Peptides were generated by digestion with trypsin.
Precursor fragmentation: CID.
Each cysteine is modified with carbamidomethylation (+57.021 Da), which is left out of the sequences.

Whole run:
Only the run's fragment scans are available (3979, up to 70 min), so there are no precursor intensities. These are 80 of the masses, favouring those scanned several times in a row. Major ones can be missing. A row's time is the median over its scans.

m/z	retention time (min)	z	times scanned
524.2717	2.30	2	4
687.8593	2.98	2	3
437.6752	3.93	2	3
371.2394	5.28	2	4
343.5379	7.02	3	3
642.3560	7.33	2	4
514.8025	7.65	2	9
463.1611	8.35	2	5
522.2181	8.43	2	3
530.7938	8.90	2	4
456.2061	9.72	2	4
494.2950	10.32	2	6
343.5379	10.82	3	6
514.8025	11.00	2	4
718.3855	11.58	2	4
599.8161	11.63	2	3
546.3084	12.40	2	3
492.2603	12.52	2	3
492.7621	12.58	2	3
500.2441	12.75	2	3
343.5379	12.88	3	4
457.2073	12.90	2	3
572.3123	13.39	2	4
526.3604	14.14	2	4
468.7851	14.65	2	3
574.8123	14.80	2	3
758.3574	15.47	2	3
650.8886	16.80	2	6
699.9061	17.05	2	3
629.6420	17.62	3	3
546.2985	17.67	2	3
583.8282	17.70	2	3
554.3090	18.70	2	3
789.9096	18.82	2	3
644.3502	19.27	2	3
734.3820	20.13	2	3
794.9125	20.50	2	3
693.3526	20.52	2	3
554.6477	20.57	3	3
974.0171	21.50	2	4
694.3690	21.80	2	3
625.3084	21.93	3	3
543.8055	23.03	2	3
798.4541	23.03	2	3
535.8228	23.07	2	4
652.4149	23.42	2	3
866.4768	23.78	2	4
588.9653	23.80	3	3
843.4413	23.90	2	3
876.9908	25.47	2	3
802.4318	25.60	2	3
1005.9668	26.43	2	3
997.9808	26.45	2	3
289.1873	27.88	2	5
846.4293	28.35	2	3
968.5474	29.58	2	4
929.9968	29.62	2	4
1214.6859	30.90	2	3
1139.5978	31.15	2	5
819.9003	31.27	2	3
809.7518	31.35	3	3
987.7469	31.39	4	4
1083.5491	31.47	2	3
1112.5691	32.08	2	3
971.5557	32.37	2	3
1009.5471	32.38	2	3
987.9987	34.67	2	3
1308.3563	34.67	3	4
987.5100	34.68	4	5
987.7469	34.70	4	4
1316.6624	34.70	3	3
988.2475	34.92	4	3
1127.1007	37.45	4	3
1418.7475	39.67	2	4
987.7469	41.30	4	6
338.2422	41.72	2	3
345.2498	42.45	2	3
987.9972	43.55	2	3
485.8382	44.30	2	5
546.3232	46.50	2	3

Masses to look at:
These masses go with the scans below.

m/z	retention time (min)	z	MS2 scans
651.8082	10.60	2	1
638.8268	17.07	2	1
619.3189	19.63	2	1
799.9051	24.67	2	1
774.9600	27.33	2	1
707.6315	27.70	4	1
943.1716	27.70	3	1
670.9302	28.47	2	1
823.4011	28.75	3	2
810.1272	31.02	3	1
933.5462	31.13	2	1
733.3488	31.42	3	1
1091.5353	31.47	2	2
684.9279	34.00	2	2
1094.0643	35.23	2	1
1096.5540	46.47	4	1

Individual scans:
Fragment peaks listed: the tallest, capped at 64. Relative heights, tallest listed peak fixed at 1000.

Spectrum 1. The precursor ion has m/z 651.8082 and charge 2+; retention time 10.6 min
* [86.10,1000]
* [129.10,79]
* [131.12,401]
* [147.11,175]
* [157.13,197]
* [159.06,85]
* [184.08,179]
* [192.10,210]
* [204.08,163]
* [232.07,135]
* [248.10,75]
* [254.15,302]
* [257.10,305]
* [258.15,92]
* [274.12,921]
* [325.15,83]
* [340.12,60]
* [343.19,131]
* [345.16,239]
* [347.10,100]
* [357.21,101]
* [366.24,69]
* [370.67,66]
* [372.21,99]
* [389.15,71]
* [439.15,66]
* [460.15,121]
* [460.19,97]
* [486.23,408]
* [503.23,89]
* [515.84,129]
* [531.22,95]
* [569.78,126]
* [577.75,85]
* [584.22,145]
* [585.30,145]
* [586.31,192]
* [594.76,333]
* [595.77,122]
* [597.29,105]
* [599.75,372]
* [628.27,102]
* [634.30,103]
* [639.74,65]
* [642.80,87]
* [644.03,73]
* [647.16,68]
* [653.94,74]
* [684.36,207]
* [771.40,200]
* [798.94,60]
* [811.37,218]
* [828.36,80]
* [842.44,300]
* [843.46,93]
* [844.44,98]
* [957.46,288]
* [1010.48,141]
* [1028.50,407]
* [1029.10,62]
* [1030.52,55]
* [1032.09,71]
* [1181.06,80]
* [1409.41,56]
Identified fragments: none made
ID: no reliable match

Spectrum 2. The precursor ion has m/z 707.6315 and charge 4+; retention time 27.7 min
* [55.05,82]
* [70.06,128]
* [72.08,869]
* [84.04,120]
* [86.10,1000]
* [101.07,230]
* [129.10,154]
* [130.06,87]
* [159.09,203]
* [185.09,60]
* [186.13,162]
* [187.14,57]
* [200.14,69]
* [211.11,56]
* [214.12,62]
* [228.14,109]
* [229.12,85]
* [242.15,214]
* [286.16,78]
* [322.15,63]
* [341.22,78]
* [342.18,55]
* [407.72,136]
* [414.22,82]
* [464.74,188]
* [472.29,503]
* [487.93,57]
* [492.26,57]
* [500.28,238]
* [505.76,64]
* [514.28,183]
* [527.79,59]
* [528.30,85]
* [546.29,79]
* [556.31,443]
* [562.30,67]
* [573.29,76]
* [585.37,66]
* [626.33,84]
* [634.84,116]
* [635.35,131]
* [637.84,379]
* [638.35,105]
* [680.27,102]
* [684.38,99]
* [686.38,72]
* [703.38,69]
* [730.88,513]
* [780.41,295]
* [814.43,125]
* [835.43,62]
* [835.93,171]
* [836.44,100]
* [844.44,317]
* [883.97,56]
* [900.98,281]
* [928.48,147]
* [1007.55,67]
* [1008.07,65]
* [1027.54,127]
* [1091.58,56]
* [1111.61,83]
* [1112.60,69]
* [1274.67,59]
Identified fragments:
| m/z | ion |
|---|---|
| 472.29 | y4 |
| 585.37 | y5 +I |
| 527.79 | y9²⁺ |
| 1111.61 | y10 +G |
| 556.31 | y10²⁺ |
| 1274.67 | y11 +Y |
| 637.84 | y11²⁺ |
| 730.88 | y12²⁺ +W |
| 780.41 | y13²⁺ +V |
| 844.44 | y14²⁺ +Q |
| 900.98 | y15²⁺ +L |
| 1007.55 | y17²⁺ +NV |
| 229.12 | b2 +LD |
| 573.29 | b5 +KDT |
| 686.38 | b6 +L |
| 814.43 | b7 +Q |
| 407.72 | b7²⁺ |
| 928.48 | b8 +N |
| 464.74 | b8²⁺ |
| 1027.54 | b9 +V |
| 514.28 | b9²⁺ |
| 634.84 | b11²⁺ +LQ |
| 684.38 | b12²⁺ +V |
| 228.14 | y4-NH3²⁺ |
| 835.43 | y14-H2O²⁺ |
| 835.93 | y14-NH3²⁺ |
| 211.11 | b2-H2O |
| 505.76 | b9-NH3²⁺ |
| 562.30 | b10-NH3²⁺ |
| 626.33 | b11-NH3²⁺ |
| 703.38 | prec-NH3⁴⁺ |
| 185.09 | int(PS) |
| 186.13 | int(NV-CO) |
| 214.12 | int(NV) |
| 242.15 | int(LQ) |
| 286.16 | int(VW) |
| 341.22 | int(VLQ) |
| 70.06 | imm(P) |
| 72.08 | imm(V) |
| 84.04 | imm(E-H2O) |
| 86.10 | imm(L/I) |
| 101.07 | imm(Q) |
| 159.09 | imm(W) |
| 635.35 | b11²⁺ iso1 |
ID: LDKDTLQNVLQVWYGPDEKIPSIR 0.99

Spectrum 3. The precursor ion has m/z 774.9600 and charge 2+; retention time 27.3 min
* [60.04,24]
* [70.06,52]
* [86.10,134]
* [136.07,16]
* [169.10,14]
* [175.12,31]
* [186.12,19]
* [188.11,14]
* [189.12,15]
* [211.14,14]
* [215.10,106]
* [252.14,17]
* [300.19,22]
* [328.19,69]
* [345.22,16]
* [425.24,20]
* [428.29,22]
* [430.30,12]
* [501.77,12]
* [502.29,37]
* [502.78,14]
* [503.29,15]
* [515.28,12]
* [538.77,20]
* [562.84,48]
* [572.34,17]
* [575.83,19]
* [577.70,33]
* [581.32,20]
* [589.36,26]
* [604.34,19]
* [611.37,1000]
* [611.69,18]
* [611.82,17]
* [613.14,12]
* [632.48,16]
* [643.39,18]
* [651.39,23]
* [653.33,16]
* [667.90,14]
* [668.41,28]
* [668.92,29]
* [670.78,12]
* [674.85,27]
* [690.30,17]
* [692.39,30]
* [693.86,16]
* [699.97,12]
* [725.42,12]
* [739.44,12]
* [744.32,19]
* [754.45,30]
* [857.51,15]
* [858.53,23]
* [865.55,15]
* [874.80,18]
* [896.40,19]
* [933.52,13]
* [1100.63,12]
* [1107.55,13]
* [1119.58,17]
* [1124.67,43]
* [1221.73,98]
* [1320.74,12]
Identified fragments:
| m/z | ion |
|---|---|
| 175.12 | y1 +R |
| 345.22 | y3 +AV |
| 643.39 | y6 +VAQ |
| 857.51 | y8 +TI |
| 1124.67 | y11 +PGI |
| 562.84 | y11²⁺ |
| 1221.73 | y12 +P |
| 611.37 | y12²⁺ |
| 215.10 | b2 +DV |
| 328.19 | b3 +I |
| 425.24 | b4 +P |
| 692.39 | b7 +PGI |
| 739.44 | y7-NH3 |
| 300.19 | a3 |
| 211.14 | int(IP) |
| 70.06 | imm(P) |
| 86.10 | imm(L/I) |
ID: DVIPPGITIVAQAVR 0.99

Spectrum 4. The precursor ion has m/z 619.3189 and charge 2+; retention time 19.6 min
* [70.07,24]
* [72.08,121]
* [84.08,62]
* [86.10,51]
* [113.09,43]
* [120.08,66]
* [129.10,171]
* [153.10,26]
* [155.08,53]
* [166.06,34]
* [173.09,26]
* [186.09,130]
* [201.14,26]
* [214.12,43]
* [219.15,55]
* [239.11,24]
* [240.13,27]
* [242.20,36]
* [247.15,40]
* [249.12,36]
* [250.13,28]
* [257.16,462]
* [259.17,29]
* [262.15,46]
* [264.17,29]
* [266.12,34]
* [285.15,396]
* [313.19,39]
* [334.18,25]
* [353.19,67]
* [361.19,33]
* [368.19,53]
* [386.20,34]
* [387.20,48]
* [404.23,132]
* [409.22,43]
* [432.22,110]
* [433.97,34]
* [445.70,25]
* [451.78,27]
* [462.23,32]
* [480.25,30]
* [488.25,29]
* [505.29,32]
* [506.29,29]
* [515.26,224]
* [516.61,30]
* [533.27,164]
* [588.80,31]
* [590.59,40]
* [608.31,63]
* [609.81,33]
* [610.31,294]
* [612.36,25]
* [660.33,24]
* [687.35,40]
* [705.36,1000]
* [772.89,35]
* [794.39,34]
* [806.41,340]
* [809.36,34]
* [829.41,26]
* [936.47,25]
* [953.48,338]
Identified fragments:
| m/z | ion |
|---|---|
| 262.15 | y2 +SR |
| 409.22 | y3 +F |
| 480.25 | y4 +A |
| 608.31 | y6 +GA |
| 705.36 | y7 +P |
| 353.19 | y7²⁺ |
| 806.41 | y8 +T |
| 953.48 | y9 +F |
| 186.09 | b3 +AGG |
| 285.15 | b4 +V |
| 432.22 | b5 +F |
| 533.27 | b6 +T |
| 687.35 | b8 +PG |
| 829.41 | b10 +AA |
| 936.47 | y9-NH3 |
| 515.26 | b6-H2O |
| 257.16 | a4 |
| 404.23 | a5 |
| 610.31 | prec-H2O²⁺ |
| 361.19 | int(GGVF) |
| 70.07 | imm(P) |
| 72.08 | imm(V) |
| 120.08 | imm(F) |
ID: AGGVFTPGAAFSR 0.99

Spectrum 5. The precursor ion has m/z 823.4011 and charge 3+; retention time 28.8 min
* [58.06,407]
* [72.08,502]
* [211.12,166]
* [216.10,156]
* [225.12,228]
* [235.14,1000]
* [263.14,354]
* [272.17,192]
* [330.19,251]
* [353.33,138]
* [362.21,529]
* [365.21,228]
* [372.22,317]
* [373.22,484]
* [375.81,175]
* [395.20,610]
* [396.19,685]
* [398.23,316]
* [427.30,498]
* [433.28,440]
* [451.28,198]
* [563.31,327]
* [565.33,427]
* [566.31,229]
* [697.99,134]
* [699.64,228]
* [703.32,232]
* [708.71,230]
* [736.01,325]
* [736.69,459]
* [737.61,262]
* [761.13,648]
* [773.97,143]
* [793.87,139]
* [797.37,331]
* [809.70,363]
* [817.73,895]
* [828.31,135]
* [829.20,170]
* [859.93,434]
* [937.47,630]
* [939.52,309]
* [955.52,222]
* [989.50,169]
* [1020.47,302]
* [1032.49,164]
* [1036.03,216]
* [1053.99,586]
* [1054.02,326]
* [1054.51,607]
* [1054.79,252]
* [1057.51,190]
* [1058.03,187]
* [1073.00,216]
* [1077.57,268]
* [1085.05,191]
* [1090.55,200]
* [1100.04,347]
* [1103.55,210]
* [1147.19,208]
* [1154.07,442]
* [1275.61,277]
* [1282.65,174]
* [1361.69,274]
Identified fragments: none made
ID: no confident match

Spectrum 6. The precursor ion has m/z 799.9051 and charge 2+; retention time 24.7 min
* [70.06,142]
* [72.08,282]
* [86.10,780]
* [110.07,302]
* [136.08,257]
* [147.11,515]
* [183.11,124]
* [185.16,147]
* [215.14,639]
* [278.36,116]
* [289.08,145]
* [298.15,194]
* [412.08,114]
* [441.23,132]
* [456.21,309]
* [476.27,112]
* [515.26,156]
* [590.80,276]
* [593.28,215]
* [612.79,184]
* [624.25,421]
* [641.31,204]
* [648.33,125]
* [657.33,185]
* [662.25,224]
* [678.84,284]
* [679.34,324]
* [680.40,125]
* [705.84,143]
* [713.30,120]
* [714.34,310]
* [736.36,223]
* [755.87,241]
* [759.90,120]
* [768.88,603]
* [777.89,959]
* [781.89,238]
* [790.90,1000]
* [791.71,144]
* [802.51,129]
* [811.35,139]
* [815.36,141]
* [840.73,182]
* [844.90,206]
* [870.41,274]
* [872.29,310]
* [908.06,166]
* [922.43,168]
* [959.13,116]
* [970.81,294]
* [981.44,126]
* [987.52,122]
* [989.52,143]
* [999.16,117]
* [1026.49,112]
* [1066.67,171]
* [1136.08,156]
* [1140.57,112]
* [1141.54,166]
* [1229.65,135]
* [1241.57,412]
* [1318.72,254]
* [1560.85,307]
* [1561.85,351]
Identified fragments: none made
ID: no confident match

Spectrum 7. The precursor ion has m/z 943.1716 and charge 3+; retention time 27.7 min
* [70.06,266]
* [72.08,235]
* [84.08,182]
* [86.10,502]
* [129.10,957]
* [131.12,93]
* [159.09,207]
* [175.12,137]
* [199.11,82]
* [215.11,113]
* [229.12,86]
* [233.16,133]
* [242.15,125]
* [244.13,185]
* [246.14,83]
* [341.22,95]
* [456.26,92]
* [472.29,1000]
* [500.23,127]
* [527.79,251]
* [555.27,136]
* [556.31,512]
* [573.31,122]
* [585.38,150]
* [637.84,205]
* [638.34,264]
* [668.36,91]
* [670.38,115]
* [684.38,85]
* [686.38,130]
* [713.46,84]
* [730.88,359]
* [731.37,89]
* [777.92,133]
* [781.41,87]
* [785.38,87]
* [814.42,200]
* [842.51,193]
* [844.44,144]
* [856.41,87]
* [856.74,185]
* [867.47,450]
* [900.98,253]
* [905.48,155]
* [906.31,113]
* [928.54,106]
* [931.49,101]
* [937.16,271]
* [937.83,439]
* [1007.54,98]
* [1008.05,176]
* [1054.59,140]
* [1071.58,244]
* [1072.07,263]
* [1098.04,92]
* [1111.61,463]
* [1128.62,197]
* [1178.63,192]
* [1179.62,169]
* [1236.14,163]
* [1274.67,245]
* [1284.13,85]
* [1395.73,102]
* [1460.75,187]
The same neutral mass as scan 2, at another charge and at about the same time. Shared peaks include that scan's y10, y10²⁺, y11, y11²⁺, y12²⁺, y14²⁺, y15²⁺ and y17²⁺.
Identified fragments:
| m/z | ion |
|---|---|
| 175.12 | y1 +R |
| 472.29 | y4 +PSI |
| 585.38 | y5 +I |
| 713.46 | y6 +K |
| 842.51 | y7 +E |
| 1054.59 | y9 +PD |
| 527.79 | y9²⁺ |
| 1111.61 | y10 +G |
| 556.31 | y10²⁺ |
| 1274.67 | y11 +Y |
| 637.84 | y11²⁺ |
| 1460.75 | y12 +W |
| 730.88 | y12²⁺ |
| 844.44 | y14²⁺ +QV |
| 900.98 | y15²⁺ +L |
| 1007.54 | y17²⁺ +NV |
| 1071.58 | y18²⁺ +Q |
| 1236.14 | y21²⁺ +DTL |
| 905.48 | y23³⁺ +DK |
| 229.12 | b2 +LD |
| 686.38 | b6 |
| 814.42 | b7 +Q |
| 684.38 | b12²⁺ |
| 1178.63 | b20²⁺ |
| 555.27 | b5-H2O |
| 668.36 | b6-H2O |
| 937.16 | prec-H2O³⁺ |
| 242.15 | int(LQ) |
| 244.13 | int(DK) |
| 341.22 | int(VLQ) |
| 70.06 | imm(P) |
| 72.08 | imm(V) |
| 84.08 | imm(K-NH3) |
| 86.10 | imm(L/I) |
| 159.09 | imm(W) |
| 638.34 | y11²⁺ iso1 |
ID: LDKDTLQNVLQVWYGPDEKIPSIR 0.99

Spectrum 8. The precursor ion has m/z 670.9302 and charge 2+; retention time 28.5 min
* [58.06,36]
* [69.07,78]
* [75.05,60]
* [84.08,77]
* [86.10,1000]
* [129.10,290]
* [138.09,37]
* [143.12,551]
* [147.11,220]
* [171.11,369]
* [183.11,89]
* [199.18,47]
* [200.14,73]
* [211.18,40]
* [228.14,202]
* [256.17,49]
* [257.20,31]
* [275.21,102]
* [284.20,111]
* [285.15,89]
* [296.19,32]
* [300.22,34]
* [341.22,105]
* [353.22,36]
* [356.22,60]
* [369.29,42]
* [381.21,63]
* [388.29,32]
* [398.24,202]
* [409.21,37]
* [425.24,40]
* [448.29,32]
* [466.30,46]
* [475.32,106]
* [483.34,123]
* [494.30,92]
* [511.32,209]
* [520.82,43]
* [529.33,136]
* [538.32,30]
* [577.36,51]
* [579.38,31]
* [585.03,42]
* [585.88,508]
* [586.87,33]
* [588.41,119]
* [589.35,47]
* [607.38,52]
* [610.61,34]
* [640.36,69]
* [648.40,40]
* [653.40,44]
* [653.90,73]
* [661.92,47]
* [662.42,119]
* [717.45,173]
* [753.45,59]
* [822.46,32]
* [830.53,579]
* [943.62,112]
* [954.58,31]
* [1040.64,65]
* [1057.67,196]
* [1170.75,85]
Identified fragments:
| m/z | ion |
|---|---|
| 147.11 | y1 +K |
| 275.21 | y2 +K |
| 388.29 | y3 +L |
| 475.32 | y4 +S |
| 588.41 | y5 +L |
| 717.45 | y6 +E |
| 830.53 | y7 +L |
| 943.62 | y8 +I |
| 1057.67 | y9 +N |
| 529.33 | y9²⁺ |
| 1170.75 | y10 +L |
| 585.88 | y10²⁺ |
| 171.11 | b2 +GI |
| 284.20 | b3 +L |
| 398.24 | b4 +N |
| 511.32 | b5 +I |
| 753.45 | b7 +LE |
| 129.10 | y1-H2O |
| 257.20 | y2-H2O |
| 1040.64 | y9-NH3 |
| 520.82 | y9-NH3²⁺ |
| 577.36 | y10-NH3²⁺ |
| 381.21 | b4-NH3 |
| 494.30 | b5-NH3 |
| 607.38 | b6-NH3 |
| 143.12 | a2 |
| 661.92 | prec-H2O²⁺ |
| 662.42 | prec-NH3²⁺ |
| 200.14 | int(LN-CO) |
| 228.14 | int(LN) |
| 341.22 | int(ILN) |
| 356.22 | int(ILE) |
| 84.08 | imm(K-NH3) |
| 86.10 | imm(L/I) |
ID: GILNILELSLKK 0.99

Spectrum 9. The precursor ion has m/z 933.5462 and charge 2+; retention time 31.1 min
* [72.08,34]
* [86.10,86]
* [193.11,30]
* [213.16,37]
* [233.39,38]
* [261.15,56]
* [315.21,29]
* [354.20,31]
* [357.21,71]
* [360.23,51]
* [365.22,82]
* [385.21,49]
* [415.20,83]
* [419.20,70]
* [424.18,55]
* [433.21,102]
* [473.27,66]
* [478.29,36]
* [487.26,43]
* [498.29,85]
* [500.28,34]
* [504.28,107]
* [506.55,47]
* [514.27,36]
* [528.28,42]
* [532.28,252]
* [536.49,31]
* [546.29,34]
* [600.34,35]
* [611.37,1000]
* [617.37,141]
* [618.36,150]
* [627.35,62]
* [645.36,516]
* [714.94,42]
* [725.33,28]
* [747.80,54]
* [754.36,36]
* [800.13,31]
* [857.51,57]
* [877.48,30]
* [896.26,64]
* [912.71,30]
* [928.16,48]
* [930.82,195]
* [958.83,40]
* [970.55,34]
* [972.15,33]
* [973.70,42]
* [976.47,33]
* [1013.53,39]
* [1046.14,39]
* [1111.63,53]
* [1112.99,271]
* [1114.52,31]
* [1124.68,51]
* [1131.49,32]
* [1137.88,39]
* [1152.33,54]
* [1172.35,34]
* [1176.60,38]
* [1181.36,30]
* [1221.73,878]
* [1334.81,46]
Against scan 3, this peptide measures about 317.17 Da heavier. Recurring here: scan 3's y8, y11, y12 and y12²⁺. Moved by the same mass: that scan's b2 to 532.28 (b5 here), b3 to 645.36 (b6 here).
Identified fragments:
| m/z | ion |
|---|---|
| 857.51 | y8 |
| 1124.68 | y11 +PGI |
| 1221.73 | y12 +P |
| 611.37 | y12²⁺ |
| 1334.81 | y13 +I |
| 433.21 | b4 |
| 532.28 | b5 +V |
| 645.36 | b6 +I |
| 415.20 | b4-H2O |
| 514.27 | b5-H2O |
| 627.35 | b6-H2O |
| 504.28 | a5 |
| 617.37 | a6 |
| 213.16 | int(VI) |
| 365.22 | int(IPPG) |
| 385.21 | int(LGDV) |
| 72.08 | imm(V) |
| 86.10 | imm(L/I) |
ID: FLGDVIPPGITIVAQAVR 0.90

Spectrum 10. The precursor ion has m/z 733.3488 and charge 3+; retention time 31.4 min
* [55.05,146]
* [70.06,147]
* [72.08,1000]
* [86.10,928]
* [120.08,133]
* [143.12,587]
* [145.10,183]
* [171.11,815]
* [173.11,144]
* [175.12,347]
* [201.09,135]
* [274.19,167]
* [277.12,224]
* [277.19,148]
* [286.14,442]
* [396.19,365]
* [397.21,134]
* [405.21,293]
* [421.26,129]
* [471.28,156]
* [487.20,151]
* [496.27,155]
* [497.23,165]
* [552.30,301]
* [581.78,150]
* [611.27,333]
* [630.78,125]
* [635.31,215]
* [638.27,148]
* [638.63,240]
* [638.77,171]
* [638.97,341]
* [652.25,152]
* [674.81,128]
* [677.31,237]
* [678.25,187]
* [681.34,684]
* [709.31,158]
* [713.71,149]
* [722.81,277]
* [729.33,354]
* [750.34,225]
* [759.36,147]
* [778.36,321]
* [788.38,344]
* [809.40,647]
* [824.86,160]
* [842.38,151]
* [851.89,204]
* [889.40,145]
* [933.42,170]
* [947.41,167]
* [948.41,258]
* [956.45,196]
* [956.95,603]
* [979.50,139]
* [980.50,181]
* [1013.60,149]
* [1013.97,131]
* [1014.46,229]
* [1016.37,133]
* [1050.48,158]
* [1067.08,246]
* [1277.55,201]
Identified fragments: none made
ID: no peptide assigned

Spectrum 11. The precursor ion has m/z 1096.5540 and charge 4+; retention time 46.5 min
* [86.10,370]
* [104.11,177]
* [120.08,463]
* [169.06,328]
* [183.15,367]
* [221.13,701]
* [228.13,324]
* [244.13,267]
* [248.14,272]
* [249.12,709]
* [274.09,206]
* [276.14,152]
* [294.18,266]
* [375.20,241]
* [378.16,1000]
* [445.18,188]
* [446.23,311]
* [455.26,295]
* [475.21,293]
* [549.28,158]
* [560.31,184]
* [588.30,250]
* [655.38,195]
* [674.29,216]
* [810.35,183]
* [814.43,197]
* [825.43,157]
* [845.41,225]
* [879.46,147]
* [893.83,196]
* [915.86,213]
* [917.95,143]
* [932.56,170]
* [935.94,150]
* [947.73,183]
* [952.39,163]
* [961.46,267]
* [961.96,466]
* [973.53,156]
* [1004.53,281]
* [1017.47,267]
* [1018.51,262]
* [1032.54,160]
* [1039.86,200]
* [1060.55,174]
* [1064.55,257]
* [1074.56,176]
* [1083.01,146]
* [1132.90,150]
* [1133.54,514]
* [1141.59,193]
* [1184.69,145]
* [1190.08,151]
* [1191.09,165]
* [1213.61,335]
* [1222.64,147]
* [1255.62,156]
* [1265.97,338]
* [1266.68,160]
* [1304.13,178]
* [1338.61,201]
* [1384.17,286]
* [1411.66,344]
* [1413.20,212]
Identified fragments:
| m/z | ion |
|---|---|
| 1255.62 | y10 |
| 961.96 | y16²⁺ |
| 1018.51 | y17²⁺ +L |
| 1083.01 | y18²⁺ +E |
| 1133.54 | y19²⁺ +T |
| 1190.08 | y20²⁺ +L |
| 1017.47 | y26³⁺ |
| 1265.97 | y32³⁺ |
| 249.12 | b2 +TF |
| 378.16 | b3 +E |
| 475.21 | b4 +P |
| 588.30 | b5 +L |
| 221.13 | a2 |
| 560.31 | a5 |
| 375.20 | int(FIN) |
| 445.18 | int(NLGC) |
| 455.26 | int(PLPF) |
| 86.10 | imm(L/I) |
| 120.08 | imm(F) |
ID: TFEPLPFLQFINLGCNLLTELSFGTFQAWHGMQ(deam)FLHK 0.30; or TFEPLPFLQFINLGCNLLTELSFGTFQ(deam)AWHGMQFLHK 0.05; or other 0.65
Too few site-determining ions to place the modification firmly.

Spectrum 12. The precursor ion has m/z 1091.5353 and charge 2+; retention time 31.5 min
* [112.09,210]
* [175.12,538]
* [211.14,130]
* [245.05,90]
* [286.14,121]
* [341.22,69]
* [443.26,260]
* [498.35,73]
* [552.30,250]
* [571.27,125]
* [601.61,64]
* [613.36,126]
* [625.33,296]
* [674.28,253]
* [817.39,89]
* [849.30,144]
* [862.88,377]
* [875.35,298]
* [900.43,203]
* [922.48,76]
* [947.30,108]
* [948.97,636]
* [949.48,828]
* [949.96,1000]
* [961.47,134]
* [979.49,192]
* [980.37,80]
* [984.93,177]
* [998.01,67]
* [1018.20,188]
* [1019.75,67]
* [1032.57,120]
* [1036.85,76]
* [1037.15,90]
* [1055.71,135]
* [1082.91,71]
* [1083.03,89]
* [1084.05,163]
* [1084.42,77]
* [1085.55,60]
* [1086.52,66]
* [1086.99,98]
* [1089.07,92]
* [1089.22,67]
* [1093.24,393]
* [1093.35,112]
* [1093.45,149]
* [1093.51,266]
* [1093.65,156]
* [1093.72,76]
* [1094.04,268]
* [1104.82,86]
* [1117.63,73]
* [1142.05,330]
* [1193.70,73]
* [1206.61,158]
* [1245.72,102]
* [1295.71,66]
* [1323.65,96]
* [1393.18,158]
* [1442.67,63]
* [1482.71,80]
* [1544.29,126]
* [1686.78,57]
Identified fragments:
| m/z | ion |
|---|---|
| 175.12 | y1 +R |
| 552.30 | y4 +MFV |
| 922.48 | y7 +LQE |
| 979.49 | y8 +G |
| 1686.78 | y15 |
| 900.43 | y16²⁺ +I |
| 948.97 | y17²⁺ +P |
| 286.14 | b3 +VAD |
| 625.33 | b6 +PIE |
| 1083.03 | prec-NH3²⁺ |
ID: VADPIEVGIAAEGLQEMFVR plus a potassium ion in place of a proton (+37.956 Da), site not determined 0.40; or other 0.60

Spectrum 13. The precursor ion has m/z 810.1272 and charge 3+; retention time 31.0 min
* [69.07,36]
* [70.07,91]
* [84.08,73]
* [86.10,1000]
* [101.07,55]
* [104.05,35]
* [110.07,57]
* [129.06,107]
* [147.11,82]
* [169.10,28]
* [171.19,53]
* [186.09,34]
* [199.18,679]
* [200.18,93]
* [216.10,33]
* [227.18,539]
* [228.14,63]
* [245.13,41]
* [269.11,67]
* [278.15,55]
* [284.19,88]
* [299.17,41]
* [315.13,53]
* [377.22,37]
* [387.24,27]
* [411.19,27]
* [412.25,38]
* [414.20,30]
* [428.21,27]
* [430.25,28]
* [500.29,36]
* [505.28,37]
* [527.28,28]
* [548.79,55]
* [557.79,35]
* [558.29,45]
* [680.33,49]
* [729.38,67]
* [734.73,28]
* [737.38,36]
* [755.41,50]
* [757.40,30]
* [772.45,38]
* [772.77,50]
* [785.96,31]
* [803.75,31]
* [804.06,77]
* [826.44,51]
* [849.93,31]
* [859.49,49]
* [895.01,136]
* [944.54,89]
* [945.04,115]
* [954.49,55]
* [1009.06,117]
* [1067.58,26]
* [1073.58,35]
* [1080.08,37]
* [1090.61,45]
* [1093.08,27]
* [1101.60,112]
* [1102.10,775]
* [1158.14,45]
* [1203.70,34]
Identified fragments:
| m/z | ion |
|---|---|
| 147.11 | y1 +K |
| 278.15 | y2 +M |
| 377.22 | y3 +V |
| 505.28 | y4 +Q |
| 859.49 | y7 +LLQ |
| 430.25 | y7²⁺ |
| 785.96 | y13²⁺ |
| 895.01 | y15²⁺ +AF |
| 944.54 | y16²⁺ +V |
| 1009.06 | y17²⁺ +E |
| 1101.60 | y19²⁺ +GQ |
| 734.73 | y19³⁺ |
| 1158.14 | y20²⁺ +L |
| 227.18 | b2 +IL |
| 284.19 | b3 +G |
| 412.25 | b4 +Q |
| 729.38 | y6-NH3 |
| 1093.08 | y19-NH3²⁺ |
| 1067.58 | b10-H2O |
| 199.18 | a2 |
| 186.09 | int(GQ) |
| 228.14 | int(IN) |
| 414.20 | int(GQEV) |
| 428.21 | int(LGQE) |
| 84.08 | imm(K-NH3) |
| 86.10 | imm(L/I) |
| 101.07 | imm(Q) |
| 104.05 | imm(M) |
| 945.04 | y16²⁺ iso1 |
ID: ILGQEVAFININKELLQQVMK 0.99

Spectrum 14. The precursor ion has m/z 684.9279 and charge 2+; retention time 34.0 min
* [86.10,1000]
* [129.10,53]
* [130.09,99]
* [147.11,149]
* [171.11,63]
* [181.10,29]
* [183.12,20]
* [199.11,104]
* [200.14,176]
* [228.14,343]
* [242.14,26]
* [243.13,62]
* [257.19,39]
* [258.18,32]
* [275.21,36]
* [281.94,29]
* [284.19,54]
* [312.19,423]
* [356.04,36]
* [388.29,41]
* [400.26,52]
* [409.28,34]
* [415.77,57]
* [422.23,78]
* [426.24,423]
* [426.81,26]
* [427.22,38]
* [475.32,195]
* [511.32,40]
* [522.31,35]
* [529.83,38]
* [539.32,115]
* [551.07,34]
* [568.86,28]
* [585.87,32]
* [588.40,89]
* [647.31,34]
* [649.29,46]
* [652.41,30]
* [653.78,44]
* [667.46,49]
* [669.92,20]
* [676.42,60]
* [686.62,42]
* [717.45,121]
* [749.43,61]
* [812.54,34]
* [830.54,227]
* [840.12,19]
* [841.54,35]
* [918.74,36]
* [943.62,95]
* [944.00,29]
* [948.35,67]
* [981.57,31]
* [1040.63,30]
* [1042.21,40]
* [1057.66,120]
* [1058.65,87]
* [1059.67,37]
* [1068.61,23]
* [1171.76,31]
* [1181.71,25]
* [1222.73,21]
Compared with scan 8, this peptide measures about 28.00 Da heavier. The peaks in common include that scan's y2, y3, y4, y5, y6, y7, y8 and y9. Moved by the same mass: scan 8's b2 to 199.11, b3 to 312.19, b4 to 426.24, b5 to 539.32.
Identified fragments:
| m/z | ion |
|---|---|
| 147.11 | y1 +K |
| 275.21 | y2 +K |
| 388.29 | y3 +L |
| 475.32 | y4 +S |
| 588.40 | y5 +L |
| 717.45 | y6 +E |
| 830.54 | y7 +L |
| 415.77 | y7²⁺ |
| 943.62 | y8 +I |
| 1057.66 | y9 +N |
| 199.11 | b2 +(fo)-GI |
| 312.19 | b3 +L |
| 426.24 | b4 +N |
| 539.32 | b5 +I |
| 652.41 | b6 +L |
| 981.57 | b9 +ELS |
| 1222.73 | b11 +LK |
| 129.10 | y1-H2O |
| 258.18 | y2-NH3 |
| 1040.63 | y9-NH3 |
| 171.11 | a2 |
| 284.19 | a3 |
| 676.42 | prec-NH3²⁺ |
| 228.14 | int(LN) |
| 243.13 | int(LE) |
| 86.10 | imm(L/I) |
ID: (fo)-GILNILELSLKK 0.90

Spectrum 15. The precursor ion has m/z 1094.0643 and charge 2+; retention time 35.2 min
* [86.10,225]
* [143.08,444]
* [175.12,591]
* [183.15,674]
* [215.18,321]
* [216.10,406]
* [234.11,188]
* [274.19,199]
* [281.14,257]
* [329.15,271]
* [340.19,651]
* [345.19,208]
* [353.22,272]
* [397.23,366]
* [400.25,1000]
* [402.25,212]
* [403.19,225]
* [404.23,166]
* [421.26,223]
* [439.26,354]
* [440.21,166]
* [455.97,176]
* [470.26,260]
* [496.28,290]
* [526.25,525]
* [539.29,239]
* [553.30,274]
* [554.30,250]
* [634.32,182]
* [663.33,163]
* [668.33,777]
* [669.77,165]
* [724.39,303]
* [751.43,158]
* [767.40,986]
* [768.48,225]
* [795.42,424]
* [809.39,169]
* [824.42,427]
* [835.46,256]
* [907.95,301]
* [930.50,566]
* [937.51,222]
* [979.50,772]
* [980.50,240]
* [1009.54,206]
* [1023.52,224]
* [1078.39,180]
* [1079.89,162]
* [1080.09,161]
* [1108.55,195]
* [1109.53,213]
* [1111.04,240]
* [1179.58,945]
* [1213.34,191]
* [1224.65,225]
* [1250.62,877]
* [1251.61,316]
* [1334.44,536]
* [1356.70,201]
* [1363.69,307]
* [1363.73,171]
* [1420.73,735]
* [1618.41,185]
Identified fragments:
| m/z | ion |
|---|---|
| 175.12 | y1 +R |
| 274.19 | y2 +V |
| 421.26 | y3 +F |
| 809.39 | y6 +QEM |
| 979.50 | y8 +GL |
| 1108.55 | y9 +E |
| 1179.58 | y10 +A |
| 1250.62 | y11 +A |
| 1363.69 | y12 +I |
| 1420.73 | y13 +G |
| 143.08 | b1 +(carb)-V |
| 329.15 | b3 +AD |
| 539.29 | b5 +PI |
| 668.33 | b6 +E |
| 767.40 | b7 +V |
| 824.42 | b8 +G |
| 937.51 | b9 +I |
| 404.23 | y3-NH3 |
| 663.33 | y5-H2O |
| 340.19 | int(PIE) |
| 439.26 | int(PIEV) |
| 496.28 | int(PIEVG) |
| 86.10 | imm(L/I) |
ID: (carb)-VADPIEVGIAAEGLQEMFVR 0.90

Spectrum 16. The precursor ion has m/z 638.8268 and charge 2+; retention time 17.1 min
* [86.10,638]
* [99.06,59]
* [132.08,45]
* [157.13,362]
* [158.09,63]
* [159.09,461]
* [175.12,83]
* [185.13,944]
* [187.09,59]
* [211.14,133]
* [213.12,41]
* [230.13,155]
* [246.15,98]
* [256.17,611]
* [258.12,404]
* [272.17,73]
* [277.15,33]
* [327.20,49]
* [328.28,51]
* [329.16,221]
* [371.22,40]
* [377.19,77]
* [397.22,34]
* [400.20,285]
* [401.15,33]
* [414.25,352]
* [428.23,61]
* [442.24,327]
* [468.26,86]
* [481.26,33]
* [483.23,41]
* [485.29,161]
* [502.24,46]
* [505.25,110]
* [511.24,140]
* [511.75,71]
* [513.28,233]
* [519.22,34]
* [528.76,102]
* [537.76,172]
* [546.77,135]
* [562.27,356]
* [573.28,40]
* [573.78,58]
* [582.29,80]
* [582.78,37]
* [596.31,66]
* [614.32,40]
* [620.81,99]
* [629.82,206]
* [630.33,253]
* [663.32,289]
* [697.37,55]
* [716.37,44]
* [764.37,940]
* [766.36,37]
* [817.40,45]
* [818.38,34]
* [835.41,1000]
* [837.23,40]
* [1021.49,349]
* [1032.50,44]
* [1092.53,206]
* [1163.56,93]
Identified fragments:
| m/z | ion |
|---|---|
| 175.12 | y1 +R |
| 246.15 | y2 +A |
| 377.19 | y3 +M |
| 505.25 | y4 +Q |
| 562.27 | y5 +G |
| 663.32 | y6 +T |
| 764.37 | y7 +T |
| 835.41 | y8 +A |
| 1021.49 | y9 +W |
| 511.24 | y9²⁺ |
| 1092.53 | y10 +A |
| 546.77 | y10²⁺ |
| 1163.56 | y11 +A |
| 582.29 | y11²⁺ |
| 185.13 | b2 +IA |
| 256.17 | b3 +A |
| 442.24 | b4 +W |
| 513.28 | b5 +A |
| 614.32 | b6 +T |
| 158.09 | y1-NH3 |
| 817.40 | y8-H2O |
| 818.38 | y8-NH3 |
| 502.24 | y9-H2O²⁺ |
| 537.76 | y10-H2O²⁺ |
| 573.28 | y11-H2O²⁺ |
| 596.31 | b6-H2O |
| 697.37 | b7-H2O |
| 157.13 | a2 |
| 414.25 | a4 |
| 485.29 | a5 |
| 629.82 | prec-H2O²⁺ |
| 230.13 | int(AW-CO) |
| 258.12 | int(AW) |
| 329.16 | int(AAW) |
| 400.20 | int(AAWA) |
| 86.10 | imm(L/I) |
| 159.09 | imm(W) |
ID: IAAWATTGQMAR 0.75; or other 0.25

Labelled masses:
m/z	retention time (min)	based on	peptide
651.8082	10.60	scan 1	unassigned
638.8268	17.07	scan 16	IAAWATTGQMAR (uncertain)
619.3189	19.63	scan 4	AGGVFTPGAAFSR
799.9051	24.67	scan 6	unassigned
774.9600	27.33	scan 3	DVIPPGITIVAQAVR
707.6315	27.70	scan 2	LDKDTLQNVLQVWYGPDEKIPSIR
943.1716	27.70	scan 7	LDKDTLQNVLQVWYGPDEKIPSIR
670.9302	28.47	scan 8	GILNILELSLKK
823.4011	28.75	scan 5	unassigned
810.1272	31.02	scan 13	ILGQEVAFININKELLQQVMK
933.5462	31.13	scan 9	FLGDVIPPGITIVAQAVR
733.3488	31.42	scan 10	unassigned
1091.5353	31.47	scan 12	VADPIEVGIAAEGLQEMFVR + a potassium ion in place of a proton (+37.956 Da) (site open) (only a guess)
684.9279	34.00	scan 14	(fo)-GILNILELSLKK
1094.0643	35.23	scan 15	(carb)-VADPIEVGIAAEGLQEMFVR
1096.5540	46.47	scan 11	TFEPLPFLQFINLGCNLLTELSFGTFQAWHGMQ(deam)FLHK (only a guess)